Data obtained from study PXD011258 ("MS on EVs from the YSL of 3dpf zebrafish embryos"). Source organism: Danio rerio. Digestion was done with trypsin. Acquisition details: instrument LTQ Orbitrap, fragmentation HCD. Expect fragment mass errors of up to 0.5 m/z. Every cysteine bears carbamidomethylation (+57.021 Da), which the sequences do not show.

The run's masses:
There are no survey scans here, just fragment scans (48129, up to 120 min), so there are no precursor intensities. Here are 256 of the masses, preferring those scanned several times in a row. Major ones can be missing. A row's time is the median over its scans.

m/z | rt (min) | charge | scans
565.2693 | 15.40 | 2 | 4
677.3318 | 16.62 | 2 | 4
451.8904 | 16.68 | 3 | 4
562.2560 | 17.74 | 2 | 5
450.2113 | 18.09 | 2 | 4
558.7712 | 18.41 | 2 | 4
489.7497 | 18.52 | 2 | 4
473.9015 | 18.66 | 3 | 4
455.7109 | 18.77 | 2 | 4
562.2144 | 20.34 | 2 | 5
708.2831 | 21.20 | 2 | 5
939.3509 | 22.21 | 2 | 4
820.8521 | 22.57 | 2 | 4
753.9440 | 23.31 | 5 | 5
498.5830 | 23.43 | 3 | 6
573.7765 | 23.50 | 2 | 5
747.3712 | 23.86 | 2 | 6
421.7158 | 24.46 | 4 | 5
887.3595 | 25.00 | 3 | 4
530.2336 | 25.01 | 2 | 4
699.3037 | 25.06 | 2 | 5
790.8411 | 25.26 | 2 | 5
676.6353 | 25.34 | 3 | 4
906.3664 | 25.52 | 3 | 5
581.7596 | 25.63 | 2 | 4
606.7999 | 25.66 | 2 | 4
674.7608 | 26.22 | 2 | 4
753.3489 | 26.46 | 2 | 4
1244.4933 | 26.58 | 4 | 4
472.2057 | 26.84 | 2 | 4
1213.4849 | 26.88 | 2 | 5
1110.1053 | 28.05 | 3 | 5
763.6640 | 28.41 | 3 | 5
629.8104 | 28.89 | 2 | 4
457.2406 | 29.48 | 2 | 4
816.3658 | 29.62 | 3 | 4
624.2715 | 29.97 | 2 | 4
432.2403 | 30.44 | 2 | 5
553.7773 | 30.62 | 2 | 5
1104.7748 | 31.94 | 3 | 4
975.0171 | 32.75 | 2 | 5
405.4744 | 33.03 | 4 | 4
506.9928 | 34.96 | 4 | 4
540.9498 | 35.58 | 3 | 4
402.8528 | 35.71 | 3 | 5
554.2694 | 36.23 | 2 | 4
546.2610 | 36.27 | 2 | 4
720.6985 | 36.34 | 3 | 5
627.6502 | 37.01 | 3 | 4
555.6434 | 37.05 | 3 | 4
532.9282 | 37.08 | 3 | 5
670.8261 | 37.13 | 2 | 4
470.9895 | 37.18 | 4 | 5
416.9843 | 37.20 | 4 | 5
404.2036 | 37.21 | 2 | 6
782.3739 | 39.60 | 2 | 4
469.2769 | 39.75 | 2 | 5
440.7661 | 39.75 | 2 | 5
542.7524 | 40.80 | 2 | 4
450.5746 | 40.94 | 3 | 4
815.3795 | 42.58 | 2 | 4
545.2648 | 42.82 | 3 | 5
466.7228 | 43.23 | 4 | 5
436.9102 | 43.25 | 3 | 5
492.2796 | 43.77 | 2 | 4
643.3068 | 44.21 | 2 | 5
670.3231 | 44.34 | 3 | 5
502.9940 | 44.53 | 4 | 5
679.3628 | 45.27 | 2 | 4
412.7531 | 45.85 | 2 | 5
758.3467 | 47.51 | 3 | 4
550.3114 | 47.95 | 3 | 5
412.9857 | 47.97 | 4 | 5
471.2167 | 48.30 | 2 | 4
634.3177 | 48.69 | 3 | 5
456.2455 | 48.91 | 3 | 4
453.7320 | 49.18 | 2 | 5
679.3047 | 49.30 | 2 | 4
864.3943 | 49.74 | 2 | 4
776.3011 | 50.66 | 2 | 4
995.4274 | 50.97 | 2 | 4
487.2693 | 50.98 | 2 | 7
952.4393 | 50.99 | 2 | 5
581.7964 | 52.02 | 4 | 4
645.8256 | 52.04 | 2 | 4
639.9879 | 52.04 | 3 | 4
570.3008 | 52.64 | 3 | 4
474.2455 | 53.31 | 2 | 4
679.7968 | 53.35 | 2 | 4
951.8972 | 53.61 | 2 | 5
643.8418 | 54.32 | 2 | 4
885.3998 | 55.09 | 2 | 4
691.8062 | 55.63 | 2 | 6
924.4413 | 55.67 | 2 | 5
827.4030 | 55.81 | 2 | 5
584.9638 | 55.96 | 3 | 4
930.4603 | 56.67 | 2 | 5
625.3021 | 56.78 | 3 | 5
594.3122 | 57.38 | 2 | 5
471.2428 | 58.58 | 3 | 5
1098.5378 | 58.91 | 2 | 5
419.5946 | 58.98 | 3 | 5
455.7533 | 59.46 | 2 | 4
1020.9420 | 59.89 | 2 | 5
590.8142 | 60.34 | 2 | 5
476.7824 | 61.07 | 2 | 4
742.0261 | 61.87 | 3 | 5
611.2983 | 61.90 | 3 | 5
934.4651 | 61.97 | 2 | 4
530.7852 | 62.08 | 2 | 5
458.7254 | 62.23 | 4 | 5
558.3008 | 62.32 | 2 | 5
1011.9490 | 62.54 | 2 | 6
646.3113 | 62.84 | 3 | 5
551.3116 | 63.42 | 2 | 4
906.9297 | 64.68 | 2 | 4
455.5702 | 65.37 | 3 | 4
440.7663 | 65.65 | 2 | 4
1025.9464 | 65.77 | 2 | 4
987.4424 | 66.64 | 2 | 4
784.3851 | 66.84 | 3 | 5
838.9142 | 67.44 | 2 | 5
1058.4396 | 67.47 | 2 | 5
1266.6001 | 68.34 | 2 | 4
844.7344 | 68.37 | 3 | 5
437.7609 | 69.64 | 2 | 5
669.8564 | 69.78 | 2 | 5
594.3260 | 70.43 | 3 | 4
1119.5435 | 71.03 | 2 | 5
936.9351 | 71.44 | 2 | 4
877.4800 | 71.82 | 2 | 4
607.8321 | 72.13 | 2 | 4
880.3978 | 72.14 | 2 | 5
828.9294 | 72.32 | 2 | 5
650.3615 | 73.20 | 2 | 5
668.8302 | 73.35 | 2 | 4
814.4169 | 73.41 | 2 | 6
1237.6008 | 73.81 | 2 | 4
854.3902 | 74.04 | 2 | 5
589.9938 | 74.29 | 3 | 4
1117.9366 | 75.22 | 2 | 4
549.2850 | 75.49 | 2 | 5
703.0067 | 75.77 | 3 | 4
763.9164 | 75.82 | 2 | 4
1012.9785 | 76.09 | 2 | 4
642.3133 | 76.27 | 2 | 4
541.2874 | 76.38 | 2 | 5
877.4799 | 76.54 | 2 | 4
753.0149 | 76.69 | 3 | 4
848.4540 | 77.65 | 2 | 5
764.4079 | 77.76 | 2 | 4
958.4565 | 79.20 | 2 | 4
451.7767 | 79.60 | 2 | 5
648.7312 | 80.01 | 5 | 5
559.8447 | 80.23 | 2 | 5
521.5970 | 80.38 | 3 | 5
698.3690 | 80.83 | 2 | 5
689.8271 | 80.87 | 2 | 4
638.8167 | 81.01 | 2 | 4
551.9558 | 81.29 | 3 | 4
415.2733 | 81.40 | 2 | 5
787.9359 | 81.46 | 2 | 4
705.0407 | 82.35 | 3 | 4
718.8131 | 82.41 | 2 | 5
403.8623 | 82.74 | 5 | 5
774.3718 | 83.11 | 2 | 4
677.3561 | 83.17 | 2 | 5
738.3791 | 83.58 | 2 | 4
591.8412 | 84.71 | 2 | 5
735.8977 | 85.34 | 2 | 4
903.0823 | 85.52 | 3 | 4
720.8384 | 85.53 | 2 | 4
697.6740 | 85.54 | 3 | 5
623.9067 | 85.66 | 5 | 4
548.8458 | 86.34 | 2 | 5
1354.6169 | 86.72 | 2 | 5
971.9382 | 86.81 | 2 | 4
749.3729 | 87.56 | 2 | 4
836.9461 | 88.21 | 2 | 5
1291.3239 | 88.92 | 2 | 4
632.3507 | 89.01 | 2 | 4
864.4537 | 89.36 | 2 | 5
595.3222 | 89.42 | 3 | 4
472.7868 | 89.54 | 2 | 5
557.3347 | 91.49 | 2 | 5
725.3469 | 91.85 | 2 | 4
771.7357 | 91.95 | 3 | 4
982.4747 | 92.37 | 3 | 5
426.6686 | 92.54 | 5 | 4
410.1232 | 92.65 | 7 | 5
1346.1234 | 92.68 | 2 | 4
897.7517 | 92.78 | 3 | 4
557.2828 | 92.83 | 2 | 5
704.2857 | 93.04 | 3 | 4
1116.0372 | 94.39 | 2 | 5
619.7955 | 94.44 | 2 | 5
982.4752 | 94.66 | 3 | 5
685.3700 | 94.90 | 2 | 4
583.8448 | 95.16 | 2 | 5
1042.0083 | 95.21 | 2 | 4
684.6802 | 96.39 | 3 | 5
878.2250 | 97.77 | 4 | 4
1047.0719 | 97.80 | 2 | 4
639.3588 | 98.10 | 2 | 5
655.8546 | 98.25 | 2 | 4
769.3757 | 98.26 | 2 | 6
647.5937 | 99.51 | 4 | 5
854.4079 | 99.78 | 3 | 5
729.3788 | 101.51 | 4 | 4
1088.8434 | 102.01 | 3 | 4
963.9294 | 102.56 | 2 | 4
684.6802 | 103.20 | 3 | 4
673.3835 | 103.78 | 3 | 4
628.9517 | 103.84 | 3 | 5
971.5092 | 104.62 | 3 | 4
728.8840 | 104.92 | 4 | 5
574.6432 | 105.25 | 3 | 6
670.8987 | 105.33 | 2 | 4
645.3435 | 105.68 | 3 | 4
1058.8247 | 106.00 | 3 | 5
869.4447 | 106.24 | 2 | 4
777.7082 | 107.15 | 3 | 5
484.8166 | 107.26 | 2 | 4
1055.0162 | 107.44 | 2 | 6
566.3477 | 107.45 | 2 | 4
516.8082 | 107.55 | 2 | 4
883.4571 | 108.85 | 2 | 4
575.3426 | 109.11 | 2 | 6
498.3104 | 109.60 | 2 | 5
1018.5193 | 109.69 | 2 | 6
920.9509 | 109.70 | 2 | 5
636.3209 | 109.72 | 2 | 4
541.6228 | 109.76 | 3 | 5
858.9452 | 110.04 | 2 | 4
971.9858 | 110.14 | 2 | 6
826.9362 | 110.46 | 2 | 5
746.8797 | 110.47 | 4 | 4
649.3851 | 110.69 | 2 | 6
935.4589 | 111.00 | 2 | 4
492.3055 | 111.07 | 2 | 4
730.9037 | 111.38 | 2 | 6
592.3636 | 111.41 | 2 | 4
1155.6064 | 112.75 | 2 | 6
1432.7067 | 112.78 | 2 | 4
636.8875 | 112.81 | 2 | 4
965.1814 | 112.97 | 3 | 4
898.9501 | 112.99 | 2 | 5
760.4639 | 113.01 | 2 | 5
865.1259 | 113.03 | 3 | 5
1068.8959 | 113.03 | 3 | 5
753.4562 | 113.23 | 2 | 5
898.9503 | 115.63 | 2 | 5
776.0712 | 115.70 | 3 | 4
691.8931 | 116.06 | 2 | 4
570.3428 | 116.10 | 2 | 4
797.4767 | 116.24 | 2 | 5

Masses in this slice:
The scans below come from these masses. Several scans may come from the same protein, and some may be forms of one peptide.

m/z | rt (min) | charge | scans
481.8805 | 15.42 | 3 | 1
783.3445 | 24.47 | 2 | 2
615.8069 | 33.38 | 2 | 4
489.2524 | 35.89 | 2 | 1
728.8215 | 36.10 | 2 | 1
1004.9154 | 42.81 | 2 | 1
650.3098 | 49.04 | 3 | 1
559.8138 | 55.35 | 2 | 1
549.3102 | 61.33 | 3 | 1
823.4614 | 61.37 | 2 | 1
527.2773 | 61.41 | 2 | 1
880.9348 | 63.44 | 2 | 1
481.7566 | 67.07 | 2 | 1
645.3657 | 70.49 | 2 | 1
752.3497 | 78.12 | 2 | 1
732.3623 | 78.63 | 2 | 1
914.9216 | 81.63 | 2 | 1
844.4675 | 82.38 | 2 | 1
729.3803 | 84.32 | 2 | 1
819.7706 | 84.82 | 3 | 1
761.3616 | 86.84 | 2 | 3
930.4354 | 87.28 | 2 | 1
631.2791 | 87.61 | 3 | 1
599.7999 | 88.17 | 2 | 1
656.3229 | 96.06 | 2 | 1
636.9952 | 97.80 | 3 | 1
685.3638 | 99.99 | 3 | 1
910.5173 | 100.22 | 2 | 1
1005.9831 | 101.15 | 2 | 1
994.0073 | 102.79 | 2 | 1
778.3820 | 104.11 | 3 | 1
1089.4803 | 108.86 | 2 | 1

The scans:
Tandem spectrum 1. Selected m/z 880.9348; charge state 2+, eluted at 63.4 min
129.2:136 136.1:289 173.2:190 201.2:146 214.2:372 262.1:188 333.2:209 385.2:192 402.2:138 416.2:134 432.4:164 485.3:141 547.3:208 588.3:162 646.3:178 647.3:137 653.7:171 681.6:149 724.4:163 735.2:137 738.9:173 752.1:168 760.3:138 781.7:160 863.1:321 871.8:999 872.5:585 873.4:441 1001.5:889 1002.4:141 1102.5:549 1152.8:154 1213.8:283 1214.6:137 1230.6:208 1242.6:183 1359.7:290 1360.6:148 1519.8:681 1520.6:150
Candidate: QICEQTGANLVDVASR
Est. probability: 99%
Peaks accounted for: 214.2 a2+ | 262.1 y2+ | 333.2 y3+ | 385.2 b3-NH3+ | 402.2 b3+ | 432.4 y4+ | 547.3 y5+ | 646.3 y6+ | 760.3 b6+ | 871.8 parent-H2O++ | 1001.5 y10+ | 1102.5 y11+ | 1214.6 b11+ | 1230.6 y12+ | 1359.7 y13+ | 1360.6 y13+ M+1 | 1519.8 y14+ | 1520.6 y14+ M+1

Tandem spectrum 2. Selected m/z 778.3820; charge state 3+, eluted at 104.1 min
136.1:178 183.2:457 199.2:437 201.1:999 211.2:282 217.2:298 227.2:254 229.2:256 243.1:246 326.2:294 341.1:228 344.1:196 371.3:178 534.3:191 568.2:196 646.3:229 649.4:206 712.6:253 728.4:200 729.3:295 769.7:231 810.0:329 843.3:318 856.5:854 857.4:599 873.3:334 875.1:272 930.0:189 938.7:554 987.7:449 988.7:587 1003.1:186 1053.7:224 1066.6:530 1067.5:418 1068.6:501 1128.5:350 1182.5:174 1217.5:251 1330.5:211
Candidate: EVDLEQYFQNPLPLHCTTK selected as M+1
Est. probability: 90%
Peaks accounted for: 136.1 imm(Y) | 201.1 a2+ | 211.2 b2-H2O+ | 229.2 b2+ | 326.2 b3-H2O+ | 344.1 b3+ | 534.3 y9++ | 568.2 b5-H2O+ or b9-H2O++ | 646.3 y5+ | 728.4 y12++ | 810.0 y13++ | 856.5 y7+ | 857.4 y7+ M+1 | 938.7 y15++ | 1066.6 y9+ | 1067.5 y9+ M+1

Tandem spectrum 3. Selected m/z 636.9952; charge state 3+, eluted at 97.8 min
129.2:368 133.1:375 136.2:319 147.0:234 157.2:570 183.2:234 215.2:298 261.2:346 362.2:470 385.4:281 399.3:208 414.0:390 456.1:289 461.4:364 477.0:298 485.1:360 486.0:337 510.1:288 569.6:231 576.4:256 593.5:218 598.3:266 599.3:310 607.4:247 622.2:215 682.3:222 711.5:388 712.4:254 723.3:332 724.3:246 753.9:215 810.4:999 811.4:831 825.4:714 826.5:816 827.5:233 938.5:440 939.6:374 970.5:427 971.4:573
Candidate: AIYHILNLCSFDVTNK selected as M+1
Est. probability: 99%
Peaks accounted for: 129.2 y1-H2O+ | 136.2 imm(Y) | 147.0 y1+ | 157.2 a2+ | 261.2 y2+ | 362.2 y3+ | 461.4 y4+ | 485.1 b4+ | 576.4 y5+ | 593.5 b10++ | 598.3 b5+ | 599.3 y10++ | 711.5 b6+ | 723.3 y6+ | 810.4 y7+ | 825.4 b7+ | 938.5 b8+ | 970.5 y8+

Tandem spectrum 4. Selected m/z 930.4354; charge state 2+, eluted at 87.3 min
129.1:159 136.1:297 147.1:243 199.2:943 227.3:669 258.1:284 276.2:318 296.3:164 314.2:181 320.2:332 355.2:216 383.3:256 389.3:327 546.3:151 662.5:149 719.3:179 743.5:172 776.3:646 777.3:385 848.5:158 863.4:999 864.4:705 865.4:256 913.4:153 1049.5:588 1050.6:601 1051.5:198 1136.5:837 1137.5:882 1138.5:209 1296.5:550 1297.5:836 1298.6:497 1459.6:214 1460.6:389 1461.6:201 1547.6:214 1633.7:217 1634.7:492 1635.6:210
Candidate: LLSSYCSWSGGCLIEK
Est. probability: 99%
Peaks accounted for: 129.1 y1-H2O+ | 136.1 imm(Y) | 147.1 y1+ | 199.2 a2+ | 227.3 b2+ | 258.1 y2-H2O+ | 276.2 y2+ | 296.3 b3-H2O+ | 314.2 b3+ | 383.3 b4-H2O+ | 389.3 y3+ | 546.3 b5-H2O+ | 662.5 y5+ | 719.3 y6+ | 776.3 y7+ | 777.3 y7+ M+1 | 863.4 y8+ | 864.4 y8+ M+1 | 1049.5 y9+ | 1136.5 y10+ | 1296.5 y11+ | 1459.6 y12+ | 1633.7 y14+

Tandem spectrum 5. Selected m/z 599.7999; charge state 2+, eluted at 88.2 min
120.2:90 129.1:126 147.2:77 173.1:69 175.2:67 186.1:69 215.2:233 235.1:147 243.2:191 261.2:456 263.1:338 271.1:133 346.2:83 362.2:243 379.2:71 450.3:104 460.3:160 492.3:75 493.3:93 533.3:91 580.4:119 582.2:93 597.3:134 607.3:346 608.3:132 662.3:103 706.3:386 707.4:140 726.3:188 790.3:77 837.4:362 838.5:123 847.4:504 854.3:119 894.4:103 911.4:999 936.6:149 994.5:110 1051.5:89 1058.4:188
Candidate: FDVMVFGQAGK
Est. probability: 99%
Peaks accounted for: 129.1 y1-H2O+ | 147.2 y1+ | 186.1 y2-H2O+ | 235.1 a2+ | 263.1 b2+ | 362.2 b3+ | 460.3 y5+ | 493.3 b4+ | 607.3 y6+ | 608.3 y6+ M+1 | 706.3 y7+ | 707.4 y7+ M+1 | 837.4 y8+ | 838.5 y8+ M+1 | 936.6 y9+ | 1051.5 y10+

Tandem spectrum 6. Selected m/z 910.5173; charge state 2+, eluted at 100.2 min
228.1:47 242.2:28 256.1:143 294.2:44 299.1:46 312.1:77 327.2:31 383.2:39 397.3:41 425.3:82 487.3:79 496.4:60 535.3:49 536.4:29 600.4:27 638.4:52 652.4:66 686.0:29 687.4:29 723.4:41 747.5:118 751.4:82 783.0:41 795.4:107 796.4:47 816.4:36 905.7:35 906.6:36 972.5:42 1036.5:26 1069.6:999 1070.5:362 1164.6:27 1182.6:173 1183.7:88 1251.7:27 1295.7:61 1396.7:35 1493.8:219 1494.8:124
Candidate: VGVAPTLLPGVESLPAGSR
Est. probability: 99%
Peaks accounted for: 228.1 a3+ | 256.1 b3+ | 299.1 a4+ | 327.2 b4+ | 487.3 y5+ | 535.3 y11++ | 600.4 y6+ | 638.4 b7+ | 687.4 y7+ | 723.4 a8+ | 747.5 y15++ | 751.4 b8+ | 783.0 y16++ | 816.4 y8+ | 905.7 b10+ | 972.5 y10+ | 1069.6 y11+ | 1070.5 y11+ M+1 | 1164.6 y12-H2O+ | 1182.6 y12+ | 1183.7 y12+ M+1 | 1295.7 y13+ | 1396.7 y14+ | 1493.8 y15+ | 1494.8 y15+ M+1

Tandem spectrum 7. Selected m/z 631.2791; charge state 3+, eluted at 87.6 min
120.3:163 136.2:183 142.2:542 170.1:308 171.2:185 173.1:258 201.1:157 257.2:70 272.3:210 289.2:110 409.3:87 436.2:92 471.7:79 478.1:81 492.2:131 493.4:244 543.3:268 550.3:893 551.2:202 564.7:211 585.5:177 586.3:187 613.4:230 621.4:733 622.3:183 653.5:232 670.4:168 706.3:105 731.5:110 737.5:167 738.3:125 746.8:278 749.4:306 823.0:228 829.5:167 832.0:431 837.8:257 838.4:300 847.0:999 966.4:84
Candidate: none found

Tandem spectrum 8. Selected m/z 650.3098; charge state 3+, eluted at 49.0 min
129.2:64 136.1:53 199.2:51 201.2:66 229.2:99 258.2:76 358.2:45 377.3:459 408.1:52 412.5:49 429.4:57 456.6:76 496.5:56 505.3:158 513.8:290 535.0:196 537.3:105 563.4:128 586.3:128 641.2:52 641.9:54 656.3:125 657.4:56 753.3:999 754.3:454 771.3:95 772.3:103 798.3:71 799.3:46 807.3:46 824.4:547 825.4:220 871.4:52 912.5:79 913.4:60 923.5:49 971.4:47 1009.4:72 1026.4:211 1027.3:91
Candidate: LDNKDPDNNVAPGYNFR
Est. probability: 99%
Peaks accounted for: 136.1 imm(Y) | 201.2 a2+ | 229.2 b2+ | 377.3 y6++ | 456.6 b8++ | 513.8 b9++ | 563.4 b10++ | 586.3 b5+ | 656.3 y5+ | 657.4 y5+ M+1 | 753.3 y6+ | 754.3 y6+ M+1 | 798.3 b7+ | 799.3 b7+ M+1 | 807.3 y7-NH3+ | 824.4 y7+ | 825.4 y7+ M+1 | 912.5 b8+ | 923.5 y8+ | 1009.4 b9-NH3+ | 1026.4 b9+ | 1027.3 b9+ M+1

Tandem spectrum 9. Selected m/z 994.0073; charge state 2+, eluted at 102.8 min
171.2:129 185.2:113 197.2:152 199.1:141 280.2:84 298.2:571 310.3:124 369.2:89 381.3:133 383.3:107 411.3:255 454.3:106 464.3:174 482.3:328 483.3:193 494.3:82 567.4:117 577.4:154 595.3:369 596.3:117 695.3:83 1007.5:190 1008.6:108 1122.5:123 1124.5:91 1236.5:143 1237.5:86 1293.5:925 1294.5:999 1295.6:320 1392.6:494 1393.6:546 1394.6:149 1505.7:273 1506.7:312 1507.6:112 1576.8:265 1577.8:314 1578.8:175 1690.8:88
Candidate: TPVIALVGNDACWSQISR
Est. probability: 99%
Peaks accounted for: 171.2 a2+ | 199.1 b2+ | 280.2 b3-H2O+ | 298.2 b3+ | 383.3 a4+ | 411.3 b4+ | 454.3 a5+ | 464.3 b5-H2O+ | 482.3 b5+ | 567.4 a6+ | 577.4 b6-H2O+ | 595.3 b6+ | 596.3 b6+ M+1 | 1007.5 y8+ | 1008.6 y8+ M+1 | 1122.5 y9+ | 1236.5 y10+ | 1237.5 y10+ M+1 | 1293.5 y11+ | 1392.6 y12+ | 1505.7 y13+ | 1506.7 y13+ M+1 | 1576.8 y14+ | 1577.8 y14+ M+1

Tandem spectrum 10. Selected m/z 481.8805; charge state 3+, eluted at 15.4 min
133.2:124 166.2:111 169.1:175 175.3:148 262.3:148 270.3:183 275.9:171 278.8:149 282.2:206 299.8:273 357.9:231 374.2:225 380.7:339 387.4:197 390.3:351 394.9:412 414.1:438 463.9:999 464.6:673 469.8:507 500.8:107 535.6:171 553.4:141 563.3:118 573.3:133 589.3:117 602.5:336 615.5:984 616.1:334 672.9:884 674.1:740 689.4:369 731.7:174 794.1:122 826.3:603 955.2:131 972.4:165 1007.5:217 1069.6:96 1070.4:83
Candidate: VDCDQHSDLAQR
Est. probability: 99%
Peaks accounted for: 175.3 y1+ | 374.2 y3+ | 414.1 y7++ | 535.6 y9++ or b9++ | 602.5 y5+ | 615.5 y10++ | 672.9 y11++ | 689.4 y6+ | 826.3 y7+ | 1069.6 y9+

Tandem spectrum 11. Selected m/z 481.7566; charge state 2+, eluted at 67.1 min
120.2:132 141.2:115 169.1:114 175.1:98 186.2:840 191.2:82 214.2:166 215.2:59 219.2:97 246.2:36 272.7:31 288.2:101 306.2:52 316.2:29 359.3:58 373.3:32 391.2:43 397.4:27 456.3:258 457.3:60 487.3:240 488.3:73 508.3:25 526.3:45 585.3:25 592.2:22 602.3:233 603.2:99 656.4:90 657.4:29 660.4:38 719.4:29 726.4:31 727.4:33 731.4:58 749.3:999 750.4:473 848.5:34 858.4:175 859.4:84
Candidate: NVFDQLAR
Est. probability: 99%
Peaks accounted for: 120.2 imm(F) | 175.1 y1+ | 186.2 a2+ | 214.2 b2+ | 246.2 y2+ | 359.3 y3+ | 487.3 y4+ | 488.3 y4+ M+1 | 585.3 y5-NH3+ | 602.3 y5+ | 603.2 y5+ M+1 | 731.4 y6-H2O+ | 749.3 y6+ | 750.4 y6+ M+1 | 848.5 y7+

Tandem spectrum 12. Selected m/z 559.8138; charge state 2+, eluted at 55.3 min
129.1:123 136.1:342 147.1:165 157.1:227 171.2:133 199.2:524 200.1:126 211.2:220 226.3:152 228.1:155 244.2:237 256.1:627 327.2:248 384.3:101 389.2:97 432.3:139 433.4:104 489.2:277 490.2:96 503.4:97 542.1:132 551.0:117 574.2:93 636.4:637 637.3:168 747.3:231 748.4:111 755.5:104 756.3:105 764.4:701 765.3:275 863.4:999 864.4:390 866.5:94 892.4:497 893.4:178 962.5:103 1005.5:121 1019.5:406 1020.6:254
Candidate: VGVVQFGSTPK
Est. probability: 99%
Peaks accounted for: 129.1 a2+ or y1-H2O+ | 147.1 y1+ | 157.1 b2+ | 228.1 a3+ | 244.2 y2+ | 256.1 b3+ | 327.2 a4+ or y3-H2O+ | 432.3 y4+ | 489.2 y5+ | 490.2 y5+ M+1 | 551.0 parent-H2O++ | 636.4 y6+ | 637.3 y6+ M+1 | 747.3 y7-NH3+ | 748.4 y7-NH3+ M+1 | 756.3 b8-H2O+ | 764.4 y7+ | 765.3 y7+ M+1 | 863.4 y8+ | 864.4 y8+ M+1 | 962.5 y9+ | 1019.5 y10+ | 1020.6 y10+ M+1

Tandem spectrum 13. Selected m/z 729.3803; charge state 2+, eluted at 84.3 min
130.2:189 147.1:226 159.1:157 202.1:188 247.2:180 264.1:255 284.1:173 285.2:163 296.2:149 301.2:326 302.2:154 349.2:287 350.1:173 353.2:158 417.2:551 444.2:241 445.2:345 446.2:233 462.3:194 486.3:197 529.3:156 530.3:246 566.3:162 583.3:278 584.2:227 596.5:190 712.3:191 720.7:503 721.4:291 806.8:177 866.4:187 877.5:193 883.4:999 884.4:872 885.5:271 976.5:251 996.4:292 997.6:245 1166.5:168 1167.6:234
Candidate: QYGIIPWNANPGK
Est. probability: 99%
Peaks accounted for: 147.1 y1+ | 159.1 imm(W) | 264.1 a2+ | 284.1 y3-NH3+ | 301.2 y3+ | 349.2 b3+ | 444.2 b4-H2O+ | 445.2 b4-NH3+ | 462.3 b4+ | 486.3 y5+ | 583.3 y6-NH3+ | 720.7 parent-H2O++ | 866.4 y8-NH3+ | 883.4 y8+ | 996.4 y9+

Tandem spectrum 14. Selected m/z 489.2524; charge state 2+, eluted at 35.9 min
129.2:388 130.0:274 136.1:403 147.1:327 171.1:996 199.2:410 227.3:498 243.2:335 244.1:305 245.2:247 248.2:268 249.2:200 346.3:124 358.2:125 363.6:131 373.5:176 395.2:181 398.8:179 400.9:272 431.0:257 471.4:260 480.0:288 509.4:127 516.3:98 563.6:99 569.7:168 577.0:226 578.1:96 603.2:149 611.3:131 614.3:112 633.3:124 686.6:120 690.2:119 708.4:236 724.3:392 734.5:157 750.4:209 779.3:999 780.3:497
Candidate: VVAMDVDTK
Est. probability: 99%
Peaks accounted for: 129.2 y1-H2O+ | 147.1 y1+ | 171.1 a2+ | 199.2 b2+ | 248.2 y2+ | 516.3 b5+ | 577.0 y5+ | 578.1 y5+ M+1 | 690.2 y6-H2O+ | 708.4 y6+ | 779.3 y7+ | 780.3 y7+ M+1

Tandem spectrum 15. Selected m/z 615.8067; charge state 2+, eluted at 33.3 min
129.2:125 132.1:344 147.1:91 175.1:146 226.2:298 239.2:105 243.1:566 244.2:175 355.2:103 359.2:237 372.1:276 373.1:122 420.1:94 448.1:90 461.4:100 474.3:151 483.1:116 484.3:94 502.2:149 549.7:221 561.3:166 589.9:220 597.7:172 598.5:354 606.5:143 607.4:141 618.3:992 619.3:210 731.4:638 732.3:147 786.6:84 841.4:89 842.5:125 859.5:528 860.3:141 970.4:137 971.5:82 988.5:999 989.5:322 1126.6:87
Candidate: NQEQLGSDIAR
Est. probability: 99%
Peaks accounted for: 175.1 y1+ | 226.2 b2-NH3+ | 243.1 b2+ | 355.2 b3-NH3+ | 359.2 y3+ | 372.1 b3+ | 474.3 y4+ | 483.1 b4-NH3+ | 561.3 y5+ | 618.3 y6+ | 619.3 y6+ M+1 | 731.4 y7+ | 732.3 y7+ M+1 | 841.4 y8-H2O+ | 842.5 y8-NH3+ | 859.5 y8+ | 860.3 y8+ M+1 | 970.4 y9-H2O+ | 988.5 y9+ | 989.5 y9+ M+1

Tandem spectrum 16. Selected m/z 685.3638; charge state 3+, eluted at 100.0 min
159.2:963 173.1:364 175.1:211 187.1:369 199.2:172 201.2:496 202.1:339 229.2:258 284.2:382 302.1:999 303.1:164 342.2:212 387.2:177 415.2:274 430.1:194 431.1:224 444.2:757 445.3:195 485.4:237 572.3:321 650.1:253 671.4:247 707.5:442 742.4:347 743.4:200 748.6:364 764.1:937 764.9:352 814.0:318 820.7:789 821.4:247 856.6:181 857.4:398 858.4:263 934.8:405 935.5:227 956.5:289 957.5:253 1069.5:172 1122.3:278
Candidate: SVDIILDNDLVDAVKPGDR
Est. probability: 99%
Peaks accounted for: 159.2 a2+ | 175.1 y1+ | 187.1 b2+ | 302.1 b3+ | 387.2 a4+ | 415.2 b4+ | 444.2 y4+ | 445.3 y4+ M+1 | 572.3 y5+ | 650.1 y12++ | 671.4 y6+ | 707.5 y13++ | 742.4 y7+ | 743.4 y7+ M+1 | 764.1 y14++ | 820.7 y15++ | 857.4 y8+ | 858.4 y8+ M+1 | 934.8 y17++ | 956.5 y9+ | 1069.5 y10+

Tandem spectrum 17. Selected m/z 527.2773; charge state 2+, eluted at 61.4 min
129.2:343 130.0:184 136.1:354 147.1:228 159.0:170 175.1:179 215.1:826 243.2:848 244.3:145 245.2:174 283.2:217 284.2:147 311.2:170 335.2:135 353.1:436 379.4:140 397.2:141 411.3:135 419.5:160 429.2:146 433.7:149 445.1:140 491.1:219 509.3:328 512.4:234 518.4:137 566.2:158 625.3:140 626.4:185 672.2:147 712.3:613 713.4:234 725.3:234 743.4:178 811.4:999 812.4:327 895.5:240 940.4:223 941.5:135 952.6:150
Candidate: LEVSLDSYK
Est. probability: 99%
Peaks accounted for: 129.2 y1-H2O+ | 136.1 imm(Y) | 147.1 y1+ | 215.1 a2+ | 243.2 b2+ | 397.2 y3+ | 429.2 b4+ | 518.4 parent-H2O++ | 625.3 y5+ | 712.3 y6+ | 713.4 y6+ M+1 | 811.4 y7+ | 812.4 y7+ M+1 | 940.4 y8+ | 941.5 y8+ M+1

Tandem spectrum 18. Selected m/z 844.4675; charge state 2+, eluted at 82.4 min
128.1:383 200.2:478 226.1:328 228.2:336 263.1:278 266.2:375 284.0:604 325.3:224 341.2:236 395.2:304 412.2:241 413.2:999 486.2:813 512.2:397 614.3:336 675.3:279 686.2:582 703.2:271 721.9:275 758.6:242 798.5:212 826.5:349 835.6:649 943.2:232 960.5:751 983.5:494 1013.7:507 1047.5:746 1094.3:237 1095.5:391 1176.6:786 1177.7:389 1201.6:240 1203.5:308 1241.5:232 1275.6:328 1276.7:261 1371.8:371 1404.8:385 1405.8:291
Candidate: [Acetyl]-LQEVYNTAIKPLEK
Est. probability: 85%
Peaks accounted for: 128.1 a1+ | 284.0 b2+ | 395.2 b3-H2O+ | 413.2 b3+ | 486.2 y4+ | 512.2 b4+ | 614.3 y5+ | 675.3 b5+ | 703.2 y12++ | 798.5 y7+ | 835.6 parent-H2O++ | 1013.7 y9+ | 1176.6 y10+ | 1177.7 y10+ M+1 | 1275.6 y11+ | 1276.7 y11+ M+1 | 1404.8 y12+ | 1405.8 y12+ M+1

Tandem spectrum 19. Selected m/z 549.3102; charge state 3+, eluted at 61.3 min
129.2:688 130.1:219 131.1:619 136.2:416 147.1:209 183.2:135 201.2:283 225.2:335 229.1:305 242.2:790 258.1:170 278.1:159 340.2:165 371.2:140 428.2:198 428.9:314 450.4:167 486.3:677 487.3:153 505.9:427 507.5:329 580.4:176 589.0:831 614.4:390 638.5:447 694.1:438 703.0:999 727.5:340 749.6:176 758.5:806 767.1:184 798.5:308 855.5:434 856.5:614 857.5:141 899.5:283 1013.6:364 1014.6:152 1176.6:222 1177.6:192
Compared with scan 18, this peptide measures about 42.01 Da lighter. Shared peaks include scan 18's y4+, y5+, y7+, y9+, y10+ and y12++. Shifted by that mass: scan 18's b2+ to 242.2, b3+ to 371.2.
Candidate: LQEVYNTAIKPLEK
Est. probability: 99%
Peaks accounted for: 129.2 y1-H2O+ | 136.2 imm(Y) | 147.1 y1+ | 242.2 b2+ | 258.1 y2-H2O+ | 371.2 b3+ | 450.4 y8++ | 486.3 y4+ | 487.3 y4+ M+1 | 507.5 y9++ | 589.0 y10++ | 614.4 y5+ | 638.5 y11++ | 703.0 y12++ | 727.5 y6+ | 767.1 y13++ | 798.5 y7+ | 899.5 y8+ | 1013.6 y9+ | 1014.6 y9+ M+1 | 1176.6 y10+ | 1177.6 y10+ M+1

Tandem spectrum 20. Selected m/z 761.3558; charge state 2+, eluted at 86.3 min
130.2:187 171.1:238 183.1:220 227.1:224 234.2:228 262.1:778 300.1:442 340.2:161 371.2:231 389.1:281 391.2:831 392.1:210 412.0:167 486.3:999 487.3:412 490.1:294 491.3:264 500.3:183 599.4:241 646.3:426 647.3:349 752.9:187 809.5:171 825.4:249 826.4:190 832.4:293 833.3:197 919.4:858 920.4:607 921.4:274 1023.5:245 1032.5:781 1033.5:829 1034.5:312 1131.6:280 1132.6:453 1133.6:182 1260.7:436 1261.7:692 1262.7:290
Candidate: TCEVLSWCPLEK
Est. probability: 99%
Peaks accounted for: 130.2 y1-NH3+ | 234.2 a2+ | 262.1 b2+ | 371.2 y3-H2O+ | 389.1 y3+ | 391.2 b3+ | 392.1 b3+ M+1 | 486.3 y4+ | 487.3 y4+ M+1 | 490.1 b4+ | 646.3 y5+ | 832.4 y6+ | 833.3 y6+ M+1 | 919.4 y7+ | 920.4 y7+ M+1 | 1032.5 y8+ | 1131.6 y9+ | 1260.7 y10+

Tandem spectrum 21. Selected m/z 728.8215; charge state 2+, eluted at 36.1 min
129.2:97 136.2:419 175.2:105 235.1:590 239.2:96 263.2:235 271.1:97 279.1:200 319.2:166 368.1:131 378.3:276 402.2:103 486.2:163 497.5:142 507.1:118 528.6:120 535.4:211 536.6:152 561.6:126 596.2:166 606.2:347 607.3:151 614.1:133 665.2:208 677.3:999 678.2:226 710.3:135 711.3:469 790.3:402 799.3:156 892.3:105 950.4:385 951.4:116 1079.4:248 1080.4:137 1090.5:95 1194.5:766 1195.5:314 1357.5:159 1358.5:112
Candidate: VYDECIAASEGSR
Est. probability: 99%
Peaks accounted for: 136.2 imm(Y) | 175.2 y1+ | 235.1 a2+ | 263.2 b2+ | 319.2 y3+ | 378.3 b3+ | 507.1 b4+ | 535.4 y5+ | 606.2 y6+ | 607.3 y6+ M+1 | 677.3 y7+ | 678.2 y7+ M+1 | 790.3 y8+ | 950.4 y9+ | 951.4 y9+ M+1 | 1079.4 y10+ | 1080.4 y10+ M+1 | 1194.5 y11+ | 1357.5 y12+ | 1358.5 y12+ M+1

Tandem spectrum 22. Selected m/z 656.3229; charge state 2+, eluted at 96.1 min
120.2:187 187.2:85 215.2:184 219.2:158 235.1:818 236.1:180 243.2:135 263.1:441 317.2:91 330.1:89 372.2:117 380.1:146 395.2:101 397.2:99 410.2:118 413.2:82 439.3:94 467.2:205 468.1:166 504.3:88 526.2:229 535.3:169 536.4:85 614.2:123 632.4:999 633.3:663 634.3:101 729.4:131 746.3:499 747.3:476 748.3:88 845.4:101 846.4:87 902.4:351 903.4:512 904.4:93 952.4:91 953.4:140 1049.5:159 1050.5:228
Candidate: DFFGVNPPSGFK
Est. probability: 99%
Peaks accounted for: 235.1 a2+ | 263.1 b2+ | 410.2 b3+ | 467.2 b4+ | 535.3 y5+ | 632.4 y6+ | 729.4 y7-NH3+ | 746.3 y7+ | 845.4 y8+ | 902.4 y9+ | 1049.5 y10+

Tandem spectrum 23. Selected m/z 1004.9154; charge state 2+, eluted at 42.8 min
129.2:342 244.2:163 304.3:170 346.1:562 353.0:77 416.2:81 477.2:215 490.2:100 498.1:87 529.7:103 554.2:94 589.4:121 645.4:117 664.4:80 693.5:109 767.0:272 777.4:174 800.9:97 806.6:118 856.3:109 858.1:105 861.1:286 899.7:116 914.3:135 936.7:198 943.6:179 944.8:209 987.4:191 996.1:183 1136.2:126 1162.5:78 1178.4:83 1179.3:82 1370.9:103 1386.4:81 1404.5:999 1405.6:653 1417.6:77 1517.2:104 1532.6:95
Candidate: [Acetyl]-MDGMKPESTAEENQDER
Est. probability: 90%
Peaks accounted for: 304.3 y2+ | 346.1 b3+ | 477.2 b4+ | 645.4 y11-H2O++ | 767.0 y13++ | 861.1 y15++ | 996.1 parent-H2O++ | 1178.4 y10+ | 1404.5 y12+ | 1405.6 y12+ M+1 | 1532.6 y13+

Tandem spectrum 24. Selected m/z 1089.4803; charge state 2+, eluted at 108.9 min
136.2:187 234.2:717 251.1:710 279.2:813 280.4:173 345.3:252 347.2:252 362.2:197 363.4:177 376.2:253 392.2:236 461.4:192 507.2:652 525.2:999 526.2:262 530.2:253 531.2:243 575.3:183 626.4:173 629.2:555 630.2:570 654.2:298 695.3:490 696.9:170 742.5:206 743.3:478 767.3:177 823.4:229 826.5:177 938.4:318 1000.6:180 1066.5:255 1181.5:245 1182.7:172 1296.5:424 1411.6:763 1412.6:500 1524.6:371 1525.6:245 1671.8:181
Candidate: DYLDFLDDDQDQGIYQSK
Est. probability: 99%
Peaks accounted for: 136.2 imm(Y) | 234.2 y2+ | 251.1 a2+ | 279.2 b2+ | 362.2 y3+ | 392.2 b3+ | 507.2 b4+ | 525.2 y4+ | 526.2 y4+ M+1 | 626.4 a5+ | 654.2 b5+ | 695.3 y6+ | 767.3 b6+ | 823.4 y7+ | 938.4 y8+ | 1066.5 y9+ | 1181.5 y10+ | 1182.7 y10+ M+1 | 1296.5 y11+ | 1411.6 y12+ | 1412.6 y12+ M+1 | 1524.6 y13+ | 1525.6 y13+ M+1 | 1671.8 y14+

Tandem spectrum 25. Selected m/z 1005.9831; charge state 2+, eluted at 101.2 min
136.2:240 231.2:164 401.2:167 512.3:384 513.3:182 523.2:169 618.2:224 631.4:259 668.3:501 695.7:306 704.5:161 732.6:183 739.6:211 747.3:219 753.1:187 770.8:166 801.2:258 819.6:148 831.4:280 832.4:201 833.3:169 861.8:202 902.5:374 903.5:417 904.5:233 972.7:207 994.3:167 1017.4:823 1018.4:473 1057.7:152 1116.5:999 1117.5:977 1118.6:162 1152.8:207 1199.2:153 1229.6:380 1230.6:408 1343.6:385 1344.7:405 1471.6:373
Candidate: FTSGFQNIVDAYGVSSYR
Est. probability: 99%
Peaks accounted for: 136.2 imm(Y) | 231.2 b2-H2O+ | 512.3 y4+ | 523.2 b5-NH3+ | 668.3 y6+ or b6+ | 831.4 y7+ | 902.5 y8+ | 1017.4 y9+ | 1018.4 y9+ M+1 | 1116.5 y10+ | 1229.6 y11+ | 1343.6 y12+ | 1344.7 y12+ M+1 | 1471.6 y13+

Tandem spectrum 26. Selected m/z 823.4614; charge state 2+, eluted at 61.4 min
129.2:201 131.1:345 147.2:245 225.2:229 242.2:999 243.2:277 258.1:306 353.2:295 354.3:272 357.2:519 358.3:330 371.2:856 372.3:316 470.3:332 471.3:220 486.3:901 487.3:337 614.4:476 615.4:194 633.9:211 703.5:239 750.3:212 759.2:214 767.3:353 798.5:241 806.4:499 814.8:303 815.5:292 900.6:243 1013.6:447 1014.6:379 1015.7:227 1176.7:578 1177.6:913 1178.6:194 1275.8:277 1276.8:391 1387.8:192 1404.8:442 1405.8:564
The same neutral mass as scan 19, at another charge and at about the same time. Shared peaks include that scan's b3+, y1+, y4+, y5+, y7+, y9+, y10+ and y13++.
Candidate: LQEVYNTAIKPLEK
Est. probability: 99%
Peaks accounted for: 129.2 y1-H2O+ | 147.2 y1+ | 225.2 b2-NH3+ | 242.2 b2+ | 353.2 b3-H2O+ | 371.2 b3+ | 470.3 b4+ | 486.3 y4+ | 487.3 y4+ M+1 | 614.4 y5+ | 750.3 b13++ | 767.3 y13++ | 798.5 y7+ | 814.8 parent-H2O++ | 1013.6 y9+ | 1176.7 y10+ | 1275.8 y11+ | 1387.8 y12-NH3+ | 1404.8 y12+

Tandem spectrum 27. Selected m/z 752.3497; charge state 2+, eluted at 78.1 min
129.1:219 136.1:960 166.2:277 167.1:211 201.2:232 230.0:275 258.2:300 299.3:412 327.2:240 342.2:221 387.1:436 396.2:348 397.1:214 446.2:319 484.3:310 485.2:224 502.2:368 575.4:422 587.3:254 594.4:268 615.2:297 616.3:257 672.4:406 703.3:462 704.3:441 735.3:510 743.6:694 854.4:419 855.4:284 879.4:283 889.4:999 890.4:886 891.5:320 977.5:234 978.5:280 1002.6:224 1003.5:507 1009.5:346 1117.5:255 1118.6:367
Candidate: CPEDIWQEASIR
Est. probability: 99%
Peaks accounted for: 230.0 a2+ | 258.2 b2+ | 387.1 b3+ | 446.2 y4+ | 502.2 b4+ | 575.4 y5+ | 587.3 a5+ | 615.2 b5+ | 672.4 y11++ | 703.3 y6+ | 743.6 parent-H2O++ | 889.4 y7+ | 1002.6 y8+ | 1117.5 y9+

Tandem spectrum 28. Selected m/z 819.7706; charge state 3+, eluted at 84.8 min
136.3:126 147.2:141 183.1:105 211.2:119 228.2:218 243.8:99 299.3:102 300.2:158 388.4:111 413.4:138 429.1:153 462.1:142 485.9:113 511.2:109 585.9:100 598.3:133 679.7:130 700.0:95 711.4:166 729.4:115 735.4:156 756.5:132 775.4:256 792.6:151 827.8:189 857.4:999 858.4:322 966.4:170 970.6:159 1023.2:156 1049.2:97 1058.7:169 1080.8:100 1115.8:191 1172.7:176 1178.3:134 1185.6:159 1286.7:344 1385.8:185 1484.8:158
Candidate: INNANFEAVVVTNTIPQEDKIK
Est. probability: 99%
Peaks accounted for: 147.2 y1+ | 211.2 b2-NH3+ | 228.2 b2+ | 388.4 y3+ | 413.4 b4+ | 485.9 y8++ | 735.4 b14-H2O++ | 775.4 a7+ | 792.6 y14++ | 857.4 y7+ | 858.4 y7+ M+1 | 966.4 y17++ | 970.6 y8+ | 1023.2 y18++ | 1058.7 y19++ | 1115.8 y20++ | 1172.7 y21++ | 1185.6 y10+ | 1286.7 y11+ | 1385.8 y12+ | 1484.8 y13+

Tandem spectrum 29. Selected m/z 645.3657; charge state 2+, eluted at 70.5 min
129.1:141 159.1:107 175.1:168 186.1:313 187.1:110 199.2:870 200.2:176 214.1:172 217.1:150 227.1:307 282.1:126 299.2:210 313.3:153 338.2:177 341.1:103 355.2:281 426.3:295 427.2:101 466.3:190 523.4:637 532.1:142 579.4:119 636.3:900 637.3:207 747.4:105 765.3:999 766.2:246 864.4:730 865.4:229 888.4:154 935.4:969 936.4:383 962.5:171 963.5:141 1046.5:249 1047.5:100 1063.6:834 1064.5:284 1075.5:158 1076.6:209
Candidate: LIQAVEGLQYR
Est. probability: 99%
Peaks accounted for: 175.1 y1+ | 199.2 a2+ | 227.1 b2+ | 338.2 y2+ or b3-NH3+ | 355.2 b3+ | 426.3 b4+ | 427.2 b4+ M+1 | 466.3 y3+ | 523.4 y9-H2O++ | 579.4 y4+ | 747.4 y6-H2O+ | 765.3 y6+ | 766.2 y6+ M+1 | 864.4 y7+ | 865.4 y7+ M+1 | 935.4 y8+ | 936.4 y8+ M+1 | 1046.5 y9-NH3+ | 1047.5 y9-NH3+ M+1 | 1063.6 y9+ | 1064.5 y9+ M+1

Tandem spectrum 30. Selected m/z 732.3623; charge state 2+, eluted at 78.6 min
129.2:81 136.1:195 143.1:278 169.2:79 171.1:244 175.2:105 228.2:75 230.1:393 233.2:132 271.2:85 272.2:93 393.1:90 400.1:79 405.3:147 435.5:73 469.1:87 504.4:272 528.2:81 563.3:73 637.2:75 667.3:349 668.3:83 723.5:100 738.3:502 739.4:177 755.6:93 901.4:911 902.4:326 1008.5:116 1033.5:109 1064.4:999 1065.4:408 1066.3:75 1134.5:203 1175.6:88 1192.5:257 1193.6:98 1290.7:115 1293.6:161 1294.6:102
Candidate: GITQYYAYVTER
Est. probability: 99%
Peaks accounted for: 136.1 imm(Y) | 143.1 a2+ | 171.1 b2+ | 175.2 y1+ | 272.2 b3+ | 400.1 b4+ | 405.3 y3+ | 504.4 y4+ | 563.3 b5+ | 667.3 y5+ | 668.3 y5+ M+1 | 723.5 parent-H2O++ | 738.3 y6+ | 739.4 y6+ M+1 | 901.4 y7+ | 902.4 y7+ M+1 | 1064.4 y8+ | 1065.4 y8+ M+1 | 1175.6 y9-NH3+ | 1192.5 y9+ | 1193.6 y9+ M+1 | 1293.6 y10+ | 1294.6 y10+ M+1

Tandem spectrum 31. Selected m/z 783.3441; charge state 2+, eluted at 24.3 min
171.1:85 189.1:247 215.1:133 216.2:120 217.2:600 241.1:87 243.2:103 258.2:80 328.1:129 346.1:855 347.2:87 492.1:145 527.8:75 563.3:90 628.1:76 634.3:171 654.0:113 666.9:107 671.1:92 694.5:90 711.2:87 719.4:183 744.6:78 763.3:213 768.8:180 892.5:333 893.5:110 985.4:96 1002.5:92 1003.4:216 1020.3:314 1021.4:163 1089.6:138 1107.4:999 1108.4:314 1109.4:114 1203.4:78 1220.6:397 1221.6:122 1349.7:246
Candidate: SEELSQEEAASEEK
Est. probability: 99%
Peaks accounted for: 189.1 a2+ | 217.2 b2+ | 258.2 y2-H2O+ | 328.1 b3-H2O+ | 346.1 b3+ | 492.1 y4+ | 563.3 y5+ | 634.3 y6+ | 763.3 y7+ | 892.5 y8+ | 893.5 y8+ M+1 | 985.4 b9-H2O+ | 1002.5 y9-H2O+ | 1003.4 b9+ | 1020.3 y9+ | 1021.4 y9+ M+1 | 1089.6 y10-H2O+ | 1107.4 y10+ | 1108.4 y10+ M+1 | 1203.4 y11-NH3+ | 1220.6 y11+ | 1221.6 y11+ M+1 | 1349.7 y12+

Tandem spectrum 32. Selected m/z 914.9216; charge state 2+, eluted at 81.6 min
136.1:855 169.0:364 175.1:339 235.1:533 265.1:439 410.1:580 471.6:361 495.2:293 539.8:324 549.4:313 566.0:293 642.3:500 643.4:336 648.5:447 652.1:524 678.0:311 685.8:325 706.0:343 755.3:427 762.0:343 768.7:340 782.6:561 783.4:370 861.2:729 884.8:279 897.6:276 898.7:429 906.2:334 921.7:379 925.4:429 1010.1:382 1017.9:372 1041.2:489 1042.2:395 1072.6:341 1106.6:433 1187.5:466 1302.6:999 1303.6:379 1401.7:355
Candidate: YTYVDDFGLLHNEDK
Est. probability: 99%
Peaks accounted for: 265.1 b2+ | 410.1 b3-H2O+ | 642.3 y5+ or b5+ | 652.1 y11++ | 755.3 y6+ | 906.2 parent-H2O++ | 925.4 y8+ | 1072.6 y9+ | 1187.5 y10+ or b10+ | 1302.6 y11+ | 1303.6 y11+ M+1 | 1401.7 y12+

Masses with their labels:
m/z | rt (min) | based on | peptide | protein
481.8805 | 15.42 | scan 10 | VDCDQHSDLAQR | erp44
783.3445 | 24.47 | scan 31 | SEELSQEEAASEEK | wu:fc22b06
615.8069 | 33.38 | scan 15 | NQEQLGSDIAR | mcm3
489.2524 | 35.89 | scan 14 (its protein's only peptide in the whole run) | VVAMDVDTK | tkta (rests on one peptide)
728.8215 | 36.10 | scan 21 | VYDECIAASEGSR | crtap
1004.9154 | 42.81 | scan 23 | [Acetyl]-MDGMKPESTAEENQDER | gpm6ba
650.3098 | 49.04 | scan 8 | LDNKDPDNNVAPGYNFR | p2rx4a
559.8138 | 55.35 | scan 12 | VGVVQFGSTPK | vwa2
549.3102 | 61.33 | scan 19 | LQEVYNTAIKPLEK | wu:fc22b06
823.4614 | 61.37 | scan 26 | LQEVYNTAIKPLEK | wu:fc22b06
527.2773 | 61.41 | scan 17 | LEVSLDSYK | vwa2
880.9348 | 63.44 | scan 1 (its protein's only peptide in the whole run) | QICEQTGANLVDVASR | mrc1a (rests on one peptide)
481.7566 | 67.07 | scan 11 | NVFDQLAR | mcm3
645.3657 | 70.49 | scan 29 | LIQAVEGLQYR | vwa2
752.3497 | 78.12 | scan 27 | CPEDIWQEASIR | cax1
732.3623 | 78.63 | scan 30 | GITQYYAYVTER | ddx61
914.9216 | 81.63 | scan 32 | YTYVDDFGLLHNEDK | p2rx4a
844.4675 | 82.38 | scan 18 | [Acetyl]-LQEVYNTAIKPLEK | wu:fc22b06
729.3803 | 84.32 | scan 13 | QYGIIPWNANPGK | gpm6ba
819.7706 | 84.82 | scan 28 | INNANFEAVVVTNTIPQEDKIK | prps1a
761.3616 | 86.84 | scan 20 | TCEVLSWCPLEK | p2rx4a
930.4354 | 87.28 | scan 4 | LLSSYCSWSGGCLIEK | wu:fc22b06
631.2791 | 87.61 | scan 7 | not assigned | -
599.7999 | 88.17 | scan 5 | FDVMVFGQAGK | p2rx4a
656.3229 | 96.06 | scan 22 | DFFGVNPPSGFK | wu:fc22b06
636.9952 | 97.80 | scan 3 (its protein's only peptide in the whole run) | AIYHILNLCSFDVTNK selected as M+1 | atp6v0a2b (rests on one peptide)
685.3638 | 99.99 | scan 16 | SVDIILDNDLVDAVKPGDR | mcm3
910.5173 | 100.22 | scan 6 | VGVAPTLLPGVESLPAGSR | cnp
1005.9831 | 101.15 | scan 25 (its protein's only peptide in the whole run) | FTSGFQNIVDAYGVSSYR | atp6v0a2b (rests on one peptide)
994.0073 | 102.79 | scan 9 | TPVIALVGNDACWSQISR | ilvbl
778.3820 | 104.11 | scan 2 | EVDLEQYFQNPLPLHCTTK selected as M+1 | cnp
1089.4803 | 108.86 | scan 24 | DYLDFLDDDQDQGIYQSK | mcm3

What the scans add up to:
- Scans 2 and 6: 2 peptides of 2',3'-cyclic-nucleotide 3'-phosphodiesterase (cnp, A0AC58J1L0). These scans cover residues 234-252 and 314-332 of its 424 residues.
- Scans 3 and 25: 2 peptides of V-type proton ATPase subunit a (atp6v0a2b, A2BEG0). These scans cover residues 310-325 and 378-395 of its 849 residues.
- Scans 4, 18, 19, 22, 26 and 31: 4 peptides of Uncharacterized protein wu:fc22b06 (wu:fc22b06, A0AC58IHX6). These scans cover residues 91-104, 464-477 and 807-834 of its 882 residues.
- Scans 5, 8, 20 and 32: 4 peptides of P2X purinoceptor 4a (p2rx4a, F8W463). These scans cover residues 161-172, 282-298, 322-332 and 375-389 of its 389 residues.
- Scans 11, 15, 16 and 24: 4 peptides of DNA replication licensing factor MCM3 (mcm3, Q5RIC5). These scans cover residues 17-34, 215-233, 293-300 and 598-608 of its 807 residues.
- Scans 12, 17 and 29: 3 peptides of von Willebrand factor A domain-containing protein 2 (vwa2, A0AA70RFA5). These scans cover residues 90-109 and 405-415 of its 795 residues.
- Scans 13 and 23: 2 peptides of DMgamma1 (gpm6ba, Q8UUT0). These scans cover residues 1-17 and 191-203 of its 289 residues.